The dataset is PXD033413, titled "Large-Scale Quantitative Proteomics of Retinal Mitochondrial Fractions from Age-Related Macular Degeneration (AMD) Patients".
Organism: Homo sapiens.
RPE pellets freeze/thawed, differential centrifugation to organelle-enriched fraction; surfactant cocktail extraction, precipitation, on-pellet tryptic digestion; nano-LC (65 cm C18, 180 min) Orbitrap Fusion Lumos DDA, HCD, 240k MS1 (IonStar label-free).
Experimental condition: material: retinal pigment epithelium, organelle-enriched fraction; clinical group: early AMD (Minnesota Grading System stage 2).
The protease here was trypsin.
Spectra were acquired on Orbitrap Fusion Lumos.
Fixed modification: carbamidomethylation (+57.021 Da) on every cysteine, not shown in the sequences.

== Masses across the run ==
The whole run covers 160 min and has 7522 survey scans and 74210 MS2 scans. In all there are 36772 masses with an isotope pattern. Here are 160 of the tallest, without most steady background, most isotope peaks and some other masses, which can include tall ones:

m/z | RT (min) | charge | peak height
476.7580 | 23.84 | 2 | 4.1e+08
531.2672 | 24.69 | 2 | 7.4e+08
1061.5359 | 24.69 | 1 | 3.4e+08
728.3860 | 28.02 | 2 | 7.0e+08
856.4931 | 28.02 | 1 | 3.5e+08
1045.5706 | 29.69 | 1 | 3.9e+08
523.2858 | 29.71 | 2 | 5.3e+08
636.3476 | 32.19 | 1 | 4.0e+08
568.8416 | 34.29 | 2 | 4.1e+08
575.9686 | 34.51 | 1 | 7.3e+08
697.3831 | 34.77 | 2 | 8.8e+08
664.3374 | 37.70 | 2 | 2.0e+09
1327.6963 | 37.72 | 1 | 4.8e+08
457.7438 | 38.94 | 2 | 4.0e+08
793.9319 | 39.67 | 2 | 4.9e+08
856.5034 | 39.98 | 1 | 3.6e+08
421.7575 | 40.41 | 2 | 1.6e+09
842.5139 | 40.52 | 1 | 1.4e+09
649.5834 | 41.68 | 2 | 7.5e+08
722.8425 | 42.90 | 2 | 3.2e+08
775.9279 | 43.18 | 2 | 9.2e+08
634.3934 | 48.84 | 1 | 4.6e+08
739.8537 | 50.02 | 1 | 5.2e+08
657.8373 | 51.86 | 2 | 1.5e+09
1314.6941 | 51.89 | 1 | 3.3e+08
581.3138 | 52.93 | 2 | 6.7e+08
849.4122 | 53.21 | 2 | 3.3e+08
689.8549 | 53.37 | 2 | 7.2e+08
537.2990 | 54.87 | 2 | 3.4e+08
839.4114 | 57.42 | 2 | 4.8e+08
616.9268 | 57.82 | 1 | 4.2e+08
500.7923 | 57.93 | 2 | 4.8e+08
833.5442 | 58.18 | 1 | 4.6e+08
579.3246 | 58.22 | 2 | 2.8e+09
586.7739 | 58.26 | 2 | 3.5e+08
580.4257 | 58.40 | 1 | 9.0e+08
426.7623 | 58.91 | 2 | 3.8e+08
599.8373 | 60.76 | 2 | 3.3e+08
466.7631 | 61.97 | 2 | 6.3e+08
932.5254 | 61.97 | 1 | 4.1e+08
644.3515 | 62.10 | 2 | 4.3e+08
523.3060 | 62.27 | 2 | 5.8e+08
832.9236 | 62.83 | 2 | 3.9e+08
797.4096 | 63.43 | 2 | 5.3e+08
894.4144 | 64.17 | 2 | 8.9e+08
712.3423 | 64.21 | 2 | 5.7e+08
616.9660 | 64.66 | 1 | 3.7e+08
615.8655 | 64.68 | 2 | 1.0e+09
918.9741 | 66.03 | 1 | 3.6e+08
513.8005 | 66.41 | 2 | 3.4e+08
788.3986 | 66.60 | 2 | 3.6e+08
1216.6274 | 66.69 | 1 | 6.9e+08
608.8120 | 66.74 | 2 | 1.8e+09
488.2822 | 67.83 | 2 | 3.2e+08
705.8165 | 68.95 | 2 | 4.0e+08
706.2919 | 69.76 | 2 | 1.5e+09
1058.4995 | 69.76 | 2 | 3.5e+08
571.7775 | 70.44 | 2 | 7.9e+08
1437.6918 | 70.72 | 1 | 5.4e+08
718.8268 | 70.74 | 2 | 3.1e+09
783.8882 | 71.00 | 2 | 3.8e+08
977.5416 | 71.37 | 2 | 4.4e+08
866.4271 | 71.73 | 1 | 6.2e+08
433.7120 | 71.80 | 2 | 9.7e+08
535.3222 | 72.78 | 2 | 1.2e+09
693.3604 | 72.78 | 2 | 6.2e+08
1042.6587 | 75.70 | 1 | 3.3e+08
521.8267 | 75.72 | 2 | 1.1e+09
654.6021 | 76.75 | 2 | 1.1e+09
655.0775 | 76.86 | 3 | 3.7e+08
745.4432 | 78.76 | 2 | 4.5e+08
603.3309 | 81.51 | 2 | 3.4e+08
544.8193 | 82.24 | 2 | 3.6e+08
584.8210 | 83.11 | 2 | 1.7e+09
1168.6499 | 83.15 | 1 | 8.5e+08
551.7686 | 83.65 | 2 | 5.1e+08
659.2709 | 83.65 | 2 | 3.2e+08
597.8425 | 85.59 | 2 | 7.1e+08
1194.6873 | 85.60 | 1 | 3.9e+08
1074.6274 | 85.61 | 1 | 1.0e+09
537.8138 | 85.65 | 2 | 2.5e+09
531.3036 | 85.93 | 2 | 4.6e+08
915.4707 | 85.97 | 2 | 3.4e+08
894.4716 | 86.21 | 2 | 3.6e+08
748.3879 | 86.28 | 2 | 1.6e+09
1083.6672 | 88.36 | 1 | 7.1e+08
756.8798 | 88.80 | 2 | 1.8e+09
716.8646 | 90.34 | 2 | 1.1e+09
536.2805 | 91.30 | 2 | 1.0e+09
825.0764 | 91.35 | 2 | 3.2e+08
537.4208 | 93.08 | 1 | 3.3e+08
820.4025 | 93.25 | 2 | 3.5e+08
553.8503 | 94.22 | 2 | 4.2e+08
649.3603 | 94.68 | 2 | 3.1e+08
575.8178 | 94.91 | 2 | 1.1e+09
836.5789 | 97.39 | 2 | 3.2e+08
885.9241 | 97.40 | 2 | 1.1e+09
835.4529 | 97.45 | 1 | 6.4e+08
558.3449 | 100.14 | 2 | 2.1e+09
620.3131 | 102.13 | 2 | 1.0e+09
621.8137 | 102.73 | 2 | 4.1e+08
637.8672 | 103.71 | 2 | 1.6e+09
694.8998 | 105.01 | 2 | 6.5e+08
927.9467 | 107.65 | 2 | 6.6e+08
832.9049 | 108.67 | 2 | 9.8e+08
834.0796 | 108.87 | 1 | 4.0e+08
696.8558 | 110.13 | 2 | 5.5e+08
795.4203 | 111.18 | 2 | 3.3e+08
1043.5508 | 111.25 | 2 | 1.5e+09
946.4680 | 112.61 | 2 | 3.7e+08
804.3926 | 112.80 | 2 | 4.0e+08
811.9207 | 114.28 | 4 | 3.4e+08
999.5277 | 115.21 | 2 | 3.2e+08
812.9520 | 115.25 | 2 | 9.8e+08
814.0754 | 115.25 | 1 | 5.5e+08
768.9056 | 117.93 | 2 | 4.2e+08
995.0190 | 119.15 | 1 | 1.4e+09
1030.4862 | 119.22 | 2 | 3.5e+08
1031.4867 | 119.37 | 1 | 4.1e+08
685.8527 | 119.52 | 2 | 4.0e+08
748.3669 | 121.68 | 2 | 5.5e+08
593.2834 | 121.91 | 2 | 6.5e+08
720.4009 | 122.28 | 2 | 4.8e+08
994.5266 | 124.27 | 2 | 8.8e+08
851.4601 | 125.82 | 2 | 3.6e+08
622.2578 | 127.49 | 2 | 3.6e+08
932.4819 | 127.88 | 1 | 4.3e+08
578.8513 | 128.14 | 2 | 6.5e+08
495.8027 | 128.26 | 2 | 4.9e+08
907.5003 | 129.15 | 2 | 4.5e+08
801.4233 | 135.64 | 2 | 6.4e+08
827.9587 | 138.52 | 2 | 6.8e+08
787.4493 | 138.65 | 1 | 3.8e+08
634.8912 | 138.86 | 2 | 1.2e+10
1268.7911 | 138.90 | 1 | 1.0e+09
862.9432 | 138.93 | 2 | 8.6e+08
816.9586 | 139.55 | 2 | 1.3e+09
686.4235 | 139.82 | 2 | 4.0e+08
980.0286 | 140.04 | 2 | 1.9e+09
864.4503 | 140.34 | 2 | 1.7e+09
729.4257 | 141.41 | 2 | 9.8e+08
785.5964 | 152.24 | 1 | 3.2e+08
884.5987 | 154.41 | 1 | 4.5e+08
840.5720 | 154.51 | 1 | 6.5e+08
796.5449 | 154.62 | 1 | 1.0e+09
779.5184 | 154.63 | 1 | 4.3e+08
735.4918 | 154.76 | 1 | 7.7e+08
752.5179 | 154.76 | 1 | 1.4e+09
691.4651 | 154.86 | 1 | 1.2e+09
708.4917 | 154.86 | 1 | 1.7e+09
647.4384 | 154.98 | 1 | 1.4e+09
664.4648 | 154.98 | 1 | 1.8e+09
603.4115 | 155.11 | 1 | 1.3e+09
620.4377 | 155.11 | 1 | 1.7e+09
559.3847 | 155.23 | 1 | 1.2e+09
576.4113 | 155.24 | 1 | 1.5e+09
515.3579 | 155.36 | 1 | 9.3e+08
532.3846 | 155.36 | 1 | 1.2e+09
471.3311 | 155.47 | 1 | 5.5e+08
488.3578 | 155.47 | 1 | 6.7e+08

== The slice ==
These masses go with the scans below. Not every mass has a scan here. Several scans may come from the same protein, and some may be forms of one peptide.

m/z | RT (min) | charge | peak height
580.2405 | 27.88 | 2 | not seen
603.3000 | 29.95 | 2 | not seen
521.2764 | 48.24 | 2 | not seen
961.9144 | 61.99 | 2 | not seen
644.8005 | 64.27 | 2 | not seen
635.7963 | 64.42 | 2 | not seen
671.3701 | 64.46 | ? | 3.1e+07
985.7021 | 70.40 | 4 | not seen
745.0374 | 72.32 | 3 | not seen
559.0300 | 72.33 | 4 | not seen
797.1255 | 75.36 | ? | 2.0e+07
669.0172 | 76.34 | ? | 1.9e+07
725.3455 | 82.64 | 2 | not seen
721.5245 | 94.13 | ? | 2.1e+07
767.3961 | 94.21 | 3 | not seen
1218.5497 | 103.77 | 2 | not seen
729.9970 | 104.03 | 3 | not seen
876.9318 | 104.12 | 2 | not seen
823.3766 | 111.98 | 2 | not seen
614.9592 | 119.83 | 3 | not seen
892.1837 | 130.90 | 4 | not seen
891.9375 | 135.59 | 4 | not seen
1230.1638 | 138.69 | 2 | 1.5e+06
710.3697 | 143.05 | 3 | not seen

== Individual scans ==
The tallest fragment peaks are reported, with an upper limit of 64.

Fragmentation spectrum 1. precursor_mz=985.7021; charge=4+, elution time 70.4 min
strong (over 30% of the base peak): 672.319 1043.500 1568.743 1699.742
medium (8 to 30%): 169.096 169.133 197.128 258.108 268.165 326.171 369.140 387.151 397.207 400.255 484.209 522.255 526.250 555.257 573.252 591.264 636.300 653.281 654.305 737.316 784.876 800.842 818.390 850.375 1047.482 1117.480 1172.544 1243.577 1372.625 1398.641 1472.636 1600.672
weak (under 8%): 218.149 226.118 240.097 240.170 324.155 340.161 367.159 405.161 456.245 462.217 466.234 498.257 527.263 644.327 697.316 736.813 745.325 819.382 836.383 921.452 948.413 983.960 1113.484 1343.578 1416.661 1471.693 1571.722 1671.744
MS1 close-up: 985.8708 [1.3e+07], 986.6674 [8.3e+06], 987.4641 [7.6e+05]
Leading candidate: no peptide assigned

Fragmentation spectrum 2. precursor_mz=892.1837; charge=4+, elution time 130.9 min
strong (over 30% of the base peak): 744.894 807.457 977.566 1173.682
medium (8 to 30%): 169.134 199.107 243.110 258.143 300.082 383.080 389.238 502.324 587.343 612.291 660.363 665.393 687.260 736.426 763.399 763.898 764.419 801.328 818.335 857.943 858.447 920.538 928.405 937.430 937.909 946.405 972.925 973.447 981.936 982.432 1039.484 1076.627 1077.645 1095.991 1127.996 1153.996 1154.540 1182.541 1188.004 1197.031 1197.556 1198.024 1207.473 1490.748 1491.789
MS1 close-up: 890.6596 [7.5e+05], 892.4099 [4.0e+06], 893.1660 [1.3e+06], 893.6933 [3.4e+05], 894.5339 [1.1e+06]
Leading candidate: ESGYMHIQCTKPDTVGSALN[Deamidated]DSPVGLAAYILEK
ID confidence: strong
Source protein: Epoxide hydrolase 1 (EPHX1, P07099)
Fragment assignments: y3 at 389.238 | y4 at 502.324 | y5 at 665.393 | y6 at 736.426 | y7 at 807.457 | y8 at 920.538 | y9 at 977.566 | y10 at 1076.627 | y11 at 1173.682 | y11^2 at 587.343 | y14 at 1490.748 | b7 at 818.335 | b8 at 946.405 | b10 at 1207.473 | b18^2 at 981.936 | b20^2 at 1095.991 | b22^2 at 1197.031 | y2-H2O at 258.143 | b6-H2O at 687.260 | b8-H2O at 928.405 | b17-H2O^2 at 937.430 | b17-NH3^2 at 937.909 | b18-H2O^2 at 972.925 | b22-H2O^2 at 1188.004 | b18^2 M+1 at 982.432

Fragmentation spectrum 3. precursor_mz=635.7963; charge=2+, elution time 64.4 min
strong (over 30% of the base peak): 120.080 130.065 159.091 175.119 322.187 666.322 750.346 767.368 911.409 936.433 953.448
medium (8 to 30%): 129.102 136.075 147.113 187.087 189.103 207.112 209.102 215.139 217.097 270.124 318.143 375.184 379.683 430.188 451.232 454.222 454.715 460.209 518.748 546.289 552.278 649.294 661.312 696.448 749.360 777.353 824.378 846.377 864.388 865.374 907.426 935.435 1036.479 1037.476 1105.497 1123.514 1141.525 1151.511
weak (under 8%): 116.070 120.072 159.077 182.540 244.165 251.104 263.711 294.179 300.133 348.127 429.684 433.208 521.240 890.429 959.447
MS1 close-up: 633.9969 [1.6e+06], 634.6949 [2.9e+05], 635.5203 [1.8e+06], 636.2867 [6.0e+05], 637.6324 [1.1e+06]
Leading candidate: FST[Dehydrated]WTNTEFR
ID confidence: moderate
Also possible: FS[Dehydrated]TWTNTEFR - very weak
Source protein: Epoxide hydrolase 1 (EPHX1, P07099)
Fragment assignments, assuming the first: y1 at 175.119 | y2 at 322.187 | y3 at 451.232 | y4 at 552.278 | y5 at 666.322 | y6 at 767.368 | y7 at 953.448 | y8 at 1036.479 | y8^2 at 518.748 | y9 at 1123.514 | b3 at 318.143 | y5-NH3 at 649.294 | y6-H2O at 749.360 | y6-NH3 at 750.346 | y6-H2O^2 at 375.184 | y7-H2O at 935.435 | y7-NH3 at 936.433 | y9-H2O at 1105.497 | b2-H2O at 217.097 | b3-H2O at 300.133 | a2 at 207.112 | int(T[Dehydrated]W) at 270.124 | immonium F at 120.080 | immonium W at 159.091 | y8 M+1 at 1037.476

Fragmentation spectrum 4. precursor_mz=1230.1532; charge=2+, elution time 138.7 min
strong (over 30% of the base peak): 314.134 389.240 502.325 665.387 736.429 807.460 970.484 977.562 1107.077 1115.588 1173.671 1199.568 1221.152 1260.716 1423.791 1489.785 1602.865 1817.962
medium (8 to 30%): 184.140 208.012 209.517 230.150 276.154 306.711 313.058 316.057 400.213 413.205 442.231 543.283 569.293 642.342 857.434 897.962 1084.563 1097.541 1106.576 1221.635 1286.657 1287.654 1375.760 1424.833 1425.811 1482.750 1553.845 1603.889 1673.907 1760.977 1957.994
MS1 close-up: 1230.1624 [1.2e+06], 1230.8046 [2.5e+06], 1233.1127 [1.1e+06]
Compared with scan 2, this peptide measures about 1106.41 Da lighter. Shared peaks include scan 2's y3, y4, y5, y6, y7, y9 and y11.
Leading candidate: TKPDTVGSALNDSPVGLAAYILEK
ID confidence: very strong
Source protein: Epoxide hydrolase 1 (EPHX1, P07099)
Fragment assignments: y2 at 276.154 | y3 at 389.240 | y4 at 502.325 | y5 at 665.387 | y6 at 736.429 | y7 at 807.460 | y9 at 977.562 | y11 at 1173.671 | y12 at 1260.716 | y13 at 1375.760 | y14 at 1489.785 | y15 at 1602.865 | y16 at 1673.907 | y17 at 1760.977 | y18 at 1817.962 | y22^2 at 1115.588 | b2 at 230.150 | b4 at 442.231 | b5 at 543.283 | b6 at 642.342 | b9 at 857.434 | b11 at 1084.563 | b12 at 1199.568 | b15 at 1482.750 | b19^2 at 897.962 | b20 at 1957.994 | y22-H2O^2 at 1106.576 | y22-NH3^2 at 1107.077 | b20-H2O^2 at 970.484 | parent-H2O^2 at 1221.152 | parent-NH3^2 at 1221.635 | int(PDT) at 314.134 | int(PDTV) at 413.205

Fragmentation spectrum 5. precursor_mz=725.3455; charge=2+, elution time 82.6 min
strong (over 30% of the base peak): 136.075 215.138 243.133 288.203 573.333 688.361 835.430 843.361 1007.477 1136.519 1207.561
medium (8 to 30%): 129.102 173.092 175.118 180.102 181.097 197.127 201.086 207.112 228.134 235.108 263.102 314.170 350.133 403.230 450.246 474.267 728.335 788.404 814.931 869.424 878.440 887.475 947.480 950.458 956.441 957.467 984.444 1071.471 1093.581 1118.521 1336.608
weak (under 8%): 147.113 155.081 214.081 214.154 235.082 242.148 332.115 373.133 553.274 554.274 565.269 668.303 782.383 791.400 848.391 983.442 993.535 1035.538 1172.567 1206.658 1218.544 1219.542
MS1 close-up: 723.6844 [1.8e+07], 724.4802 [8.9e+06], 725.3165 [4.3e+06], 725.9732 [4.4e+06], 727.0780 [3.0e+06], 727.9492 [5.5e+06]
Leading candidate: LEAEGDFDVADLR
ID confidence: very strong
Source protein: Regulator of G-protein signaling 9-binding protein (RGS9BP, Q6ZS82)
Fragment assignments: y1 at 175.118 | y2 at 288.203 | y3 at 403.230 | y4 at 474.267 | y5 at 573.333 | y6 at 688.361 | y7 at 835.430 | y8 at 950.458 | y9 at 1007.477 | y10 at 1136.519 | y11 at 1207.561 | y12 at 1336.608 | b2 at 243.133 | b3 at 314.170 | a2 at 215.138 | int(EA-CO) at 173.092 | int(EA) at 201.086 | int(DF-CO) at 235.108 | int(DF) at 263.102 | int(AEGD) at 373.133

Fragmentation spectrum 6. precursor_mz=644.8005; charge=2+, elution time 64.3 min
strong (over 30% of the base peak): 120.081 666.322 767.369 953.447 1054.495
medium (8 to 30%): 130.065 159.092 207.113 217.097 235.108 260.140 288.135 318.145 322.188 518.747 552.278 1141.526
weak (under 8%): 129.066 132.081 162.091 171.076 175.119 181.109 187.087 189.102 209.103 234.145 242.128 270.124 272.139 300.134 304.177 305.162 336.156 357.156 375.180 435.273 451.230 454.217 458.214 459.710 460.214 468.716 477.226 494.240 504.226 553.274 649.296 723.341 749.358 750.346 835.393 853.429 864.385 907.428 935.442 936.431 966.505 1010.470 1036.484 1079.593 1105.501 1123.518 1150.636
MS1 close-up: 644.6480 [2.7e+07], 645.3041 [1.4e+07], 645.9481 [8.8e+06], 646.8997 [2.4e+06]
Leading candidate: FSTWTNTEFR
ID confidence: very strong
Source protein: Epoxide hydrolase 1 (EPHX1, P07099)
Fragment assignments: y1 at 175.119 | y2 at 322.188 | y3 at 451.230 | y4 at 552.278 | y5 at 666.322 | y6 at 767.369 | y7 at 953.447 | y7^2 at 477.226 | y8 at 1054.495 | y9 at 1141.526 | b2 at 235.108 | b3 at 336.156 | y2-H2O at 304.177 | y2-NH3 at 305.162 | y5-NH3 at 649.296 | y6-H2O at 749.358 | y6-NH3 at 750.346 | y6-H2O^2 at 375.180 | y7-H2O at 935.442 | y7-NH3^2 at 468.716 | y8-H2O at 1036.484 | y8-H2O^2 at 518.747 | y9-H2O at 1123.518 | b2-H2O at 217.097 | b3-H2O at 318.145 | b4-H2O at 504.226 | a2 at 207.113 | int(TW-CO) at 260.140 | int(TW-H2O) at 270.124 | int(TW) at 288.135 | immonium F at 120.081 | immonium W at 159.092
Likely also present: HALIIYDDLSK, 2+, precursor 644.35. Ions: b2 at 209.103 | y2 at 234.145 | b4 at 435.273 | y7 at 853.429 | y9 at 1079.593 | y10 at 1150.636

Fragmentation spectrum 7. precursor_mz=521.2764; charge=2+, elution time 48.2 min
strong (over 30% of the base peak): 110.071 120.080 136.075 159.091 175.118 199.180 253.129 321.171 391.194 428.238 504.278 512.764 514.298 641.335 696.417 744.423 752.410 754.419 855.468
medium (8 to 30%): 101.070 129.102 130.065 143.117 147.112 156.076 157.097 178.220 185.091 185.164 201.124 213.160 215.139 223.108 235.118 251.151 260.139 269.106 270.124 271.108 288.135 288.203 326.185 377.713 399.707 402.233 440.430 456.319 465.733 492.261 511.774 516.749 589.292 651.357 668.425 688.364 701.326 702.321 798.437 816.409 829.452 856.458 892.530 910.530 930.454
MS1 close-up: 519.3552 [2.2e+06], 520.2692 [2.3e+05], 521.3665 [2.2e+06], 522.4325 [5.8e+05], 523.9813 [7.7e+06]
Leading candidate: WTLHLSER
ID confidence: very strong
Source protein: Alpha/beta hydrolase domain-containing protein 17B (ABHD17B, Q5VST6)
Fragment assignments: y1 at 175.118 | y3 at 391.194 | y4 at 504.278 | y5 at 641.335 | y5^2 at 321.171 | y6 at 754.419 | y6^2 at 377.713 | y7 at 855.468 | y7^2 at 428.238 | b2 at 288.135 | b5 at 651.357 | b5^2 at 326.185 | b2-H2O at 270.124 | a2 at 260.139 | parent-NH3^2 at 512.764 | int(LS) at 201.124 | int(TL) at 215.139 | int(LH) at 251.151 | immonium H at 110.071 | immonium W at 159.091

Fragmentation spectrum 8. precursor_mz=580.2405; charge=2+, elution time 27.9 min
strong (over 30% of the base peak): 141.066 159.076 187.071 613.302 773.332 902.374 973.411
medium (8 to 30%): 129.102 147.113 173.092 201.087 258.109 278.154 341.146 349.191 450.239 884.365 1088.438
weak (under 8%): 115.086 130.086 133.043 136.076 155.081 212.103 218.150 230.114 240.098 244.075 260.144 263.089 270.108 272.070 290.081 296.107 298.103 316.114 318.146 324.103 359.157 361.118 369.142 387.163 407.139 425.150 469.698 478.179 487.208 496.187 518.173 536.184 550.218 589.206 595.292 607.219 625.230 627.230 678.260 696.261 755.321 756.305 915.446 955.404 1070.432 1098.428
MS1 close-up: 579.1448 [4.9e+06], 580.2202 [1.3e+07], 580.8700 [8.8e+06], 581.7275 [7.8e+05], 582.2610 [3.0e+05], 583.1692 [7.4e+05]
Leading candidate: ADAECYTAMK
ID confidence: very strong
Source protein: Erlin-2 (ERLIN2, O94905)
Fragment assignments: y1 at 147.113 | y2 at 278.154 | y3 at 349.191 | y4 at 450.239 | y5 at 613.302 | y6 at 773.332 | y7 at 902.374 | y8 at 973.411 | y8^2 at 487.208 | y9 at 1088.438 | b2 at 187.071 | b3 at 258.109 | y1-H2O at 129.102 | y1-NH3 at 130.086 | y2-H2O at 260.144 | y5-H2O at 595.292 | y6-H2O at 755.321 | y6-NH3 at 756.305 | y7-H2O at 884.365 | y8-H2O at 955.404 | y9-H2O at 1070.432 | b3-H2O at 240.098 | b4-H2O at 369.142 | a2 at 159.076 | a3 at 230.114 | int(TA-H2O) at 155.081 | int(TA) at 173.092 | int(AE) at 201.087 | int(EC-H2O) at 272.070 | int(EC) at 290.081 | int(CY-CO) at 296.107 | int(DAE-H2O) at 298.103 | int(DAE) at 316.114 | int(CY) at 324.103 | int(AEC) at 361.118 | int(CYT-H2O) at 407.139 | int(CYT) at 425.150 | int(CYTA) at 496.187 | immonium C(cam) at 133.043 | immonium Y at 136.076

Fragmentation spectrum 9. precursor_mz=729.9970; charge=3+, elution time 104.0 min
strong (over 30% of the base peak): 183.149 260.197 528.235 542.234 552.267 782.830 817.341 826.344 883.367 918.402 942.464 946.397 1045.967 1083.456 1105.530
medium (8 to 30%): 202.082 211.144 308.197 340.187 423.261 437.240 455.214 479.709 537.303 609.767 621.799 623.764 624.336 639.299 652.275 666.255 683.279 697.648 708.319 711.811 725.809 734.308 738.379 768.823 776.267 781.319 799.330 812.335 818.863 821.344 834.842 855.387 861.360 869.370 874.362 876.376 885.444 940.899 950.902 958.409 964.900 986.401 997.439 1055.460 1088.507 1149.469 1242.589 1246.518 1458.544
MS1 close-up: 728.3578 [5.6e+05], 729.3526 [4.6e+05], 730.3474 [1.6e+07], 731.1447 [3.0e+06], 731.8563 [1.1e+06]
Leading candidate: PPLEDSCFHYGFNSNYLK
ID confidence: very strong
Source protein: Epoxide hydrolase 1 (EPHX1, P07099)
Fragment assignments: y2 at 260.197 | y3 at 423.261 | y4 at 537.303 | y5 at 624.336 | y6 at 738.379 | y7 at 885.444 | y8 at 942.464 | y9 at 1105.530 | y10 at 1242.589 | y10^2 at 621.799 | y13^2 at 818.863 | y14^2 at 876.376 | y15^2 at 940.899 | y16^2 at 997.439 | y17^2 at 1045.967 | y17^3 at 697.648 | b3 at 308.197 | b4 at 437.240 | b5 at 552.267 | b6 at 639.299 | b7 at 799.330 | b8 at 946.397 | b9 at 1083.456 | b9^2 at 542.234 | b10 at 1246.518 | b10^2 at 623.764 | b11^2 at 652.275 | b12^2 at 725.809 | b13^2 at 782.830 | b14^2 at 826.344 | b15^2 at 883.367 | b16^2 at 964.900 | y9-NH3 at 1088.507 | b7-H2O at 781.319 | b14-H2O^2 at 817.341 | b15-H2O^2 at 874.362 | a8 at 918.402 | a9 at 1055.460 | int(PL-CO) at 183.149 | int(NS) at 202.082 | int(PL) at 211.144 | int(PLE) at 340.187 | int(PLED) at 455.214

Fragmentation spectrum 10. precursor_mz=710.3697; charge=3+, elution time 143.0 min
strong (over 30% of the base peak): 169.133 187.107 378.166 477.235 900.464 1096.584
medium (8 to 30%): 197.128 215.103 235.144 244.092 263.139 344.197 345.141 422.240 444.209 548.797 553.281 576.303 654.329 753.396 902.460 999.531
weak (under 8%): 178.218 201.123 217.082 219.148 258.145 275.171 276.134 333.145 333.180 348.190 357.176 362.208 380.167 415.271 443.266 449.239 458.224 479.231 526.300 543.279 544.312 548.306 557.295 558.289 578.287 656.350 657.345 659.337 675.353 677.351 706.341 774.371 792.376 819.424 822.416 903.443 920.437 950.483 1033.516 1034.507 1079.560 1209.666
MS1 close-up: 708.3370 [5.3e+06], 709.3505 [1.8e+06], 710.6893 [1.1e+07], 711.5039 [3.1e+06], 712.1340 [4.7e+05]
Leading candidate: DVYVVTDQIPVFVTMFQK
ID confidence: very strong
Source protein: Transmembrane glycoprotein NMB (GPNMB, Q14956)
Fragment assignments: y2 at 275.171 | y3 at 422.240 | y4 at 553.281 | y5 at 654.329 | y6 at 753.396 | y7 at 900.464 | y8 at 999.531 | y9 at 1096.584 | y9^2 at 548.797 | y10 at 1209.666 | b2 at 215.103 | b3 at 378.166 | b4 at 477.235 | b5 at 576.303 | b6 at 677.351 | b7 at 792.376 | b8 at 920.437 | b9 at 1033.516 | y2-NH3 at 258.145 | y9-NH3 at 1079.560 | b5-H2O at 558.289 | b6-H2O at 659.337 | b7-H2O at 774.371 | a2 at 187.107 | a4 at 449.239 | a5 at 548.306 | int(PV-CO) at 169.133 | int(PV) at 197.128 | int(VT) at 201.123 | int(TD) at 217.082 | int(VY-CO) at 235.144 | int(DQ) at 244.092 | int(VY) at 263.139 | int(FQ) at 276.134 | int(PVF) at 344.197 | int(TDQ) at 345.141 | int(FVT) at 348.190 | int(DQI) at 357.176 | int(VYV) at 362.208 | int(TMF) at 380.167 | int(PVFV) at 443.266 | int(VTDQ) at 444.209 | int(TDQI) at 458.224 | int(FVTM) at 479.231 | int(PVFVT) at 544.312 | int(PVFVTM) at 675.353

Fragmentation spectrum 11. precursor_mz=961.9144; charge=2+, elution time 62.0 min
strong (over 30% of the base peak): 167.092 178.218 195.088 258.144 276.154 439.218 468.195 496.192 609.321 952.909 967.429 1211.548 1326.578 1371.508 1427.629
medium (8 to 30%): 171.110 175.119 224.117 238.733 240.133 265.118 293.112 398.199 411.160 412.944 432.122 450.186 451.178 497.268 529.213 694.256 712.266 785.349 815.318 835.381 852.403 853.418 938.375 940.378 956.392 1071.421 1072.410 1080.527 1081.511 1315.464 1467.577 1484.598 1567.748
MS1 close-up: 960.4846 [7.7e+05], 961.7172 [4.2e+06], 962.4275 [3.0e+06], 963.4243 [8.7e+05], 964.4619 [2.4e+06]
Leading candidate: unidentified

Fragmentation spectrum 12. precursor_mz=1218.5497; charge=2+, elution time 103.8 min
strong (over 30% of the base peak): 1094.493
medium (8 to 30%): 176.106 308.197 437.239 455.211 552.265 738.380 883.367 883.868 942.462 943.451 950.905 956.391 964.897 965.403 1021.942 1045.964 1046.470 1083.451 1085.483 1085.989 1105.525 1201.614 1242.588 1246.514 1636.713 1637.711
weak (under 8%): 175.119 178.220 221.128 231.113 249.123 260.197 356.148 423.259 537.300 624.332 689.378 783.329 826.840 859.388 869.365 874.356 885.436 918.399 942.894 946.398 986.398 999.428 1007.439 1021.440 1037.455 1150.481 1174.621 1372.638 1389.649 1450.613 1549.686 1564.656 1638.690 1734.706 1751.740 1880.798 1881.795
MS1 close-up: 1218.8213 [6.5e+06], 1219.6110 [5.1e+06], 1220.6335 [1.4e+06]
Compared with scan 9, this peptide measures about 248.12 Da heavier. Recurring here: that scan's y4, y5, y6, y7, y8, y9, y10 and y17^2.
Leading candidate: FTPPLEDSCFHYGFNSNYLK
ID confidence: very strong
Source protein: Epoxide hydrolase 1 (EPHX1, P07099)
Fragment assignments: y2 at 260.197 | y3 at 423.259 | y4 at 537.300 | y5 at 624.332 | y6 at 738.380 | y7 at 885.436 | y8 at 942.462 | y9 at 1105.525 | y10 at 1242.588 | y11 at 1389.649 | y12 at 1549.686 | y13 at 1636.713 | y14 at 1751.740 | y15 at 1880.798 | y17^2 at 1045.964 | y18^2 at 1094.493 | b2 at 249.123 | y11-NH3 at 1372.638 | y14-NH3 at 1734.706 | y17-NH3^2 at 1037.455 | y18-H2O^2 at 1085.483 | y18-NH3^2 at 1085.989 | b2-H2O at 231.113 | b16-H2O at 1881.795 | a2 at 221.128 | int(PPL) at 308.197 | int(PPLE) at 437.239 | int(PLED) at 455.211 | int(PPLED) at 552.265 | y17^2 M+1 at 1046.470 | y13 M+1 at 1637.711

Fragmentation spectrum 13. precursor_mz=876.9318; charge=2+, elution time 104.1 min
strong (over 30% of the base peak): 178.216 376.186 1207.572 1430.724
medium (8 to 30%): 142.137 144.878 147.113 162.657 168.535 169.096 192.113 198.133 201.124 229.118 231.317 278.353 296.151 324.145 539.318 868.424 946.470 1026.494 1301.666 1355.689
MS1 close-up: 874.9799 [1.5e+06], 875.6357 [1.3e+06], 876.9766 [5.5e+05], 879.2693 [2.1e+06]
Leading candidate: no confident match

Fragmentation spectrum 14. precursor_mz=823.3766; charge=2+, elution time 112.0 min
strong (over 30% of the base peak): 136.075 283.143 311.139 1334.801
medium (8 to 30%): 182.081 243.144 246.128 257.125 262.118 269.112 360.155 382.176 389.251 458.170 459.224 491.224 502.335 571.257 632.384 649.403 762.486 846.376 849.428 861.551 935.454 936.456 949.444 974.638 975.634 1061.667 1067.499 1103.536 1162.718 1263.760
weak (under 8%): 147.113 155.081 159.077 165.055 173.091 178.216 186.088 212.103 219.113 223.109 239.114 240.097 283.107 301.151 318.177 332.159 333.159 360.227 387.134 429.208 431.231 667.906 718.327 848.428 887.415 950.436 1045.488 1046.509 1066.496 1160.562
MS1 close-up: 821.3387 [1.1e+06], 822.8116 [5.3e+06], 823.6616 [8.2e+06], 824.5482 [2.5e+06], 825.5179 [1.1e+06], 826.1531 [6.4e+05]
Leading candidate: ATQQPFDVSAFNASY
ID confidence: strong
Source protein: Cytochrome b-c1 complex subunit 2, mitochondrial (UQCRC2, P22695)
Fragment assignments: y1 at 182.081 | y2 at 269.112 | b2 at 173.091 | b3 at 301.151 | b4 at 429.208 | b8 at 887.415 | b10 at 1045.488 | b2-H2O at 155.081 | int(PFD) at 360.155 | int(PFDV) at 459.224 | immonium Y at 136.075

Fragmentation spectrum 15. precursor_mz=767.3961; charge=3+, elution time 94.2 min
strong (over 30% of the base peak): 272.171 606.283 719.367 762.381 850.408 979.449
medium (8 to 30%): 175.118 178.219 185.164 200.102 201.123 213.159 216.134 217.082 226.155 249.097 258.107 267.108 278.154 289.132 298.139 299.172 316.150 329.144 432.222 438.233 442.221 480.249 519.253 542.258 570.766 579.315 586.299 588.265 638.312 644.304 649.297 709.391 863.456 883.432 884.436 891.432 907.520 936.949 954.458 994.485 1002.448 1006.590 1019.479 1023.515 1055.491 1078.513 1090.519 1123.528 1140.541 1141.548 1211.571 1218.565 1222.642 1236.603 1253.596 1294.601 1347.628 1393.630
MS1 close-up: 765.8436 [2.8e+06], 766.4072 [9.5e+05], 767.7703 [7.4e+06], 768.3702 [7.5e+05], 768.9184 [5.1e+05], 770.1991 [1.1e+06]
Leading candidate: VLSKPPEGVVSEVEMLSSQER
ID confidence: very strong
Source protein: A-kinase anchor protein 12 (AKAP12, Q02952)
Fragment assignments: y1 at 175.118 | y3 at 432.222 | y4 at 519.253 | y5 at 606.283 | y6 at 719.367 | y7 at 850.408 | y8 at 979.449 | y9 at 1078.513 | y11 at 1294.601 | y17^2 at 936.949 | b2 at 213.159 | b9 at 907.520 | b10 at 1006.590 | y5-H2O at 588.265 | a2 at 185.164 | int(VSE-H2O) at 298.139 | int(VSE) at 316.150 | int(PPEGVV) at 579.315
Likely also present: CKPSLPAEAEGAAQELENQMK, 3+, precursor 767.70. Ions: y2 at 278.154 | b2 at 289.132 | b5 at 586.299 | y5 at 649.297 | y6 at 762.381 | b8 at 883.432 | y8 at 1019.479 | y9 at 1090.519 | b12 at 1211.571

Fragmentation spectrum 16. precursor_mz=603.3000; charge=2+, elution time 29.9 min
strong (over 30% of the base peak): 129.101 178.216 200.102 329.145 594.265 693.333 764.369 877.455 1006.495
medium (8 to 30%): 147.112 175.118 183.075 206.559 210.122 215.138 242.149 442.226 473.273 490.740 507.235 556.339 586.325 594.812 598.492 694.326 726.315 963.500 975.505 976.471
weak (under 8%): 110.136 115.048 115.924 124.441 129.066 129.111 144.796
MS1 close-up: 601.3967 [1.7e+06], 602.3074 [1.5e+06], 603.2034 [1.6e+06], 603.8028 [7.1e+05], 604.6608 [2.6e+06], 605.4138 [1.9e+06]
Leading candidate: AQELAVSTCAR
ID confidence: very strong
Source protein: Regulator of G-protein signaling 9-binding protein (RGS9BP, Q6ZS82)
Fragment assignments: y1 at 175.118 | y4 at 507.235 | y5 at 594.265 | y6 at 693.333 | y7 at 764.369 | y8 at 877.455 | y9 at 1006.495 | b2 at 200.102 | b3 at 329.145 | b4 at 442.226 | b2-NH3 at 183.075

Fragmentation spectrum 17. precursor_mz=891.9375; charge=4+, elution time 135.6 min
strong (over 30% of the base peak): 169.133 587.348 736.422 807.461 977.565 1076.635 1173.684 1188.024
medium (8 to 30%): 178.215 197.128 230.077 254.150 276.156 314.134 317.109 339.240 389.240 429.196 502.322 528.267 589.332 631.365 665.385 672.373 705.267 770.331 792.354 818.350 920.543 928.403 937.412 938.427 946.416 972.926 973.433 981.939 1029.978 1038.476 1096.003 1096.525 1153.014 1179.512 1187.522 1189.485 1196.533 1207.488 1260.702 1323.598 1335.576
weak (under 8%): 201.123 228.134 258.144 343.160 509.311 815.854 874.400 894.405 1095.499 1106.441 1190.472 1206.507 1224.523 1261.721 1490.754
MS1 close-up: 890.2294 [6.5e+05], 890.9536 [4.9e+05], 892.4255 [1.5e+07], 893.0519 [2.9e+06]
Relative to scan 2, this peptide measures about 0.98 Da lighter. Recurring here: that scan's y5, y6, y7, y8, y9, y10, y11 and y11^2. Shifted by that mass, divided by the ion's charge: scan 2's b20^2 to 1095.499, b22^2 to 1196.533.
Leading candidate: ESGYMHIQCTKPDTVGSALNDSPVGLAAYILEK
ID confidence: very strong
Source protein: Epoxide hydrolase 1 (EPHX1, P07099)
Fragment assignments: y2 at 276.156 | y3 at 389.240 | y4 at 502.322 | y5 at 665.385 | y6 at 736.422 | y7 at 807.461 | y8 at 920.543 | y9 at 977.565 | y10 at 1076.635 | y11 at 1173.684 | y11^2 at 587.348 | b6 at 705.267 | b7 at 818.350 | b8 at 946.416 | b9 at 1106.441 | b10 at 1207.488 | b11 at 1335.576 | b15^2 at 874.400 | b18^2 at 981.939 | b19^2 at 1038.476 | b20^2 at 1095.499 | b21^2 at 1153.014 | b22^2 at 1196.533 | y2-H2O at 258.144 | y28-NH3^2 at 1490.754 | b8-H2O at 928.403 | b10-H2O at 1189.485 | b10-NH3 at 1190.472 | b14-H2O^2 at 815.854 | b17-H2O^2 at 937.412 | b18-H2O^2 at 972.926 | b18-NH3^2 at 973.433 | b19-NH3^2 at 1029.978 | b22-H2O^2 at 1187.522 | b22-NH3^2 at 1188.024 | int(PV-CO) at 169.133 | int(PV) at 197.128 | int(TV) at 201.123 | int(LN) at 228.134 | int(ND) at 230.077 | int(PVG) at 254.150 | int(PDT) at 314.134 | int(NDS) at 317.109 | int(LND) at 343.160 | int(PVGLAA) at 509.311 | b20^2 M+1 at 1096.003

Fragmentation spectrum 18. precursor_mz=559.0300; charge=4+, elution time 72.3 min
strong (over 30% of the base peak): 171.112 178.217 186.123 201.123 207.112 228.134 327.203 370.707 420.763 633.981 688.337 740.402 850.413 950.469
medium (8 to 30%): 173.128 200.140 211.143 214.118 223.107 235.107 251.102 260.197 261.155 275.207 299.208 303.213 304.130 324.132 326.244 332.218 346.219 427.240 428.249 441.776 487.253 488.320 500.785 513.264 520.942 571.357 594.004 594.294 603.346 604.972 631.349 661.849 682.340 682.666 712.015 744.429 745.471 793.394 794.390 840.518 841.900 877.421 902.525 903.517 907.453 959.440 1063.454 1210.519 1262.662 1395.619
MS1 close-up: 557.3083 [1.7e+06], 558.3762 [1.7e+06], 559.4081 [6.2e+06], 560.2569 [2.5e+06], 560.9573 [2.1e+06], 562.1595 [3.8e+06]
Leading candidate: VAYSLNGHEFDFIHDVNKK
ID confidence: very strong
Source protein: Lactadherin (MFGE8, Q08431)
Fragment assignments: y2 at 275.207 | y4 at 488.320 | y5 at 603.346 | y6 at 740.402 | y6^2 at 370.707 | y8^2 at 500.785 | y10 at 1262.662 | y13^2 at 793.394 | y14^2 at 850.413 | y15^3 at 604.972 | y16^2 at 950.469 | y16^3 at 633.981 | y17^3 at 688.337 | y18^3 at 712.015 | b2 at 171.112 | y14-NH3^2 at 841.900 | int(GHE) at 324.132

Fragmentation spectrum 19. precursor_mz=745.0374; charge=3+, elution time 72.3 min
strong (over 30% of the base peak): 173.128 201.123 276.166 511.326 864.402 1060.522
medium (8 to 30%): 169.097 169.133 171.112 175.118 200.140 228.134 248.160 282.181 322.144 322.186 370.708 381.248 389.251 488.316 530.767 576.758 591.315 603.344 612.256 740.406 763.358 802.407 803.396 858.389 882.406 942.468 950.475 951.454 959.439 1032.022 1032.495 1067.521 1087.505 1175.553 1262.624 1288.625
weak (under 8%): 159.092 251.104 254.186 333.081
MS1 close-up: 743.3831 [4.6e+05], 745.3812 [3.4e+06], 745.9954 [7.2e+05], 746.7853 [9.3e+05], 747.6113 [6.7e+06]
The same neutral mass as scan 18, in a different charge state and at about the same time. The peaks in common include that scan's b2, y4, y5, y6, y6^2 and y16^2.
Leading candidate: VAYSLNGHEFDFIHDVNKK
ID confidence: strong
Source protein: Lactadherin (MFGE8, Q08431)
Fragment assignments: y3 at 389.251 | y4 at 488.316 | y5 at 603.344 | y6 at 740.406 | y6^2 at 370.708 | y16^2 at 950.475 | y17^2 at 1032.022 | y18^2 at 1067.521 | b2 at 171.112 | b15-H2O^2 at 864.402

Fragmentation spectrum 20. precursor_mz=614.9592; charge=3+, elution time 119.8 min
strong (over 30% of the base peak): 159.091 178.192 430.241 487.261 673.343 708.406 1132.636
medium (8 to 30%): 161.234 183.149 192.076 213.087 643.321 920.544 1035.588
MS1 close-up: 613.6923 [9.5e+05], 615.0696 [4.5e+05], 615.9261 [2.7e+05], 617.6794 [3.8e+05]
Leading candidate: EETLPLEDGWWGPGTR
ID confidence: weak
Source protein: Epoxide hydrolase 1 (EPHX1, P07099), if the peptide is right
Fragment assignments: y4 at 430.241 | y5 at 487.261 | y6 at 673.343 | immonium W at 159.091

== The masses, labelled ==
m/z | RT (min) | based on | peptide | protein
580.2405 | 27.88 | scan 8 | ADAECYTAMK | ERLIN2
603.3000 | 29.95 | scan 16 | AQELAVSTCAR | RGS9BP
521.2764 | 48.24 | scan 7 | WTLHLSER | ABHD17B
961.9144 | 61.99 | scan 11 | unknown | -
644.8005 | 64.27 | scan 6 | FSTWTNTEFR | EPHX1
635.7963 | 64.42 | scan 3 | FST[Dehydrated]WTNTEFR (site uncertain) | EPHX1
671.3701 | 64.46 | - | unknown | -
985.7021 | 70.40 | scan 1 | unknown | -
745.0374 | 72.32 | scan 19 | VAYSLNGHEFDFIHDVNKK | MFGE8
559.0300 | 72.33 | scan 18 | VAYSLNGHEFDFIHDVNKK | MFGE8
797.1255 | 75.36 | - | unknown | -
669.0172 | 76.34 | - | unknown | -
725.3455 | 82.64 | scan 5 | LEAEGDFDVADLR | RGS9BP
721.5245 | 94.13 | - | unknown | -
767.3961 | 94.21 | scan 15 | VLSKPPEGVVSEVEMLSSQER | AKAP12
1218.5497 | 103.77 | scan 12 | FTPPLEDSCFHYGFNSNYLK | EPHX1
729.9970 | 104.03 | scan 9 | PPLEDSCFHYGFNSNYLK | EPHX1
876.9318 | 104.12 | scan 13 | unknown | -
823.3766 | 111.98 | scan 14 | ATQQPFDVSAFNASY | UQCRC2
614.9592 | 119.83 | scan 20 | EETLPLEDGWWGPGTR (uncertain) | EPHX1, if the peptide is right
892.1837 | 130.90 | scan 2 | ESGYMHIQCTKPDTVGSALN[Deamidated]DSPVGLAAYILEK | EPHX1
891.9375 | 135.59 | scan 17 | ESGYMHIQCTKPDTVGSALNDSPVGLAAYILEK | EPHX1
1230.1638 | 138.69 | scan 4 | TKPDTVGSALNDSPVGLAAYILEK | EPHX1
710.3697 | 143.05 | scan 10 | DVYVVTDQIPVFVTMFQK | GPNMB

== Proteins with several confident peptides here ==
- Scans 2, 3, 4, 6, 9, 12 and 17: 5 peptides of Epoxide hydrolase 1 (EPHX1, P07099). These scans cover residues 72-91 and 296-338 of its 455 residues. Scan 20 may belong here too.
- Scans 5 and 16: 2 peptides of Regulator of G-protein signaling 9-binding protein (RGS9BP, Q6ZS82). These scans cover residues 47-57 and 136-148 of its 235 residues.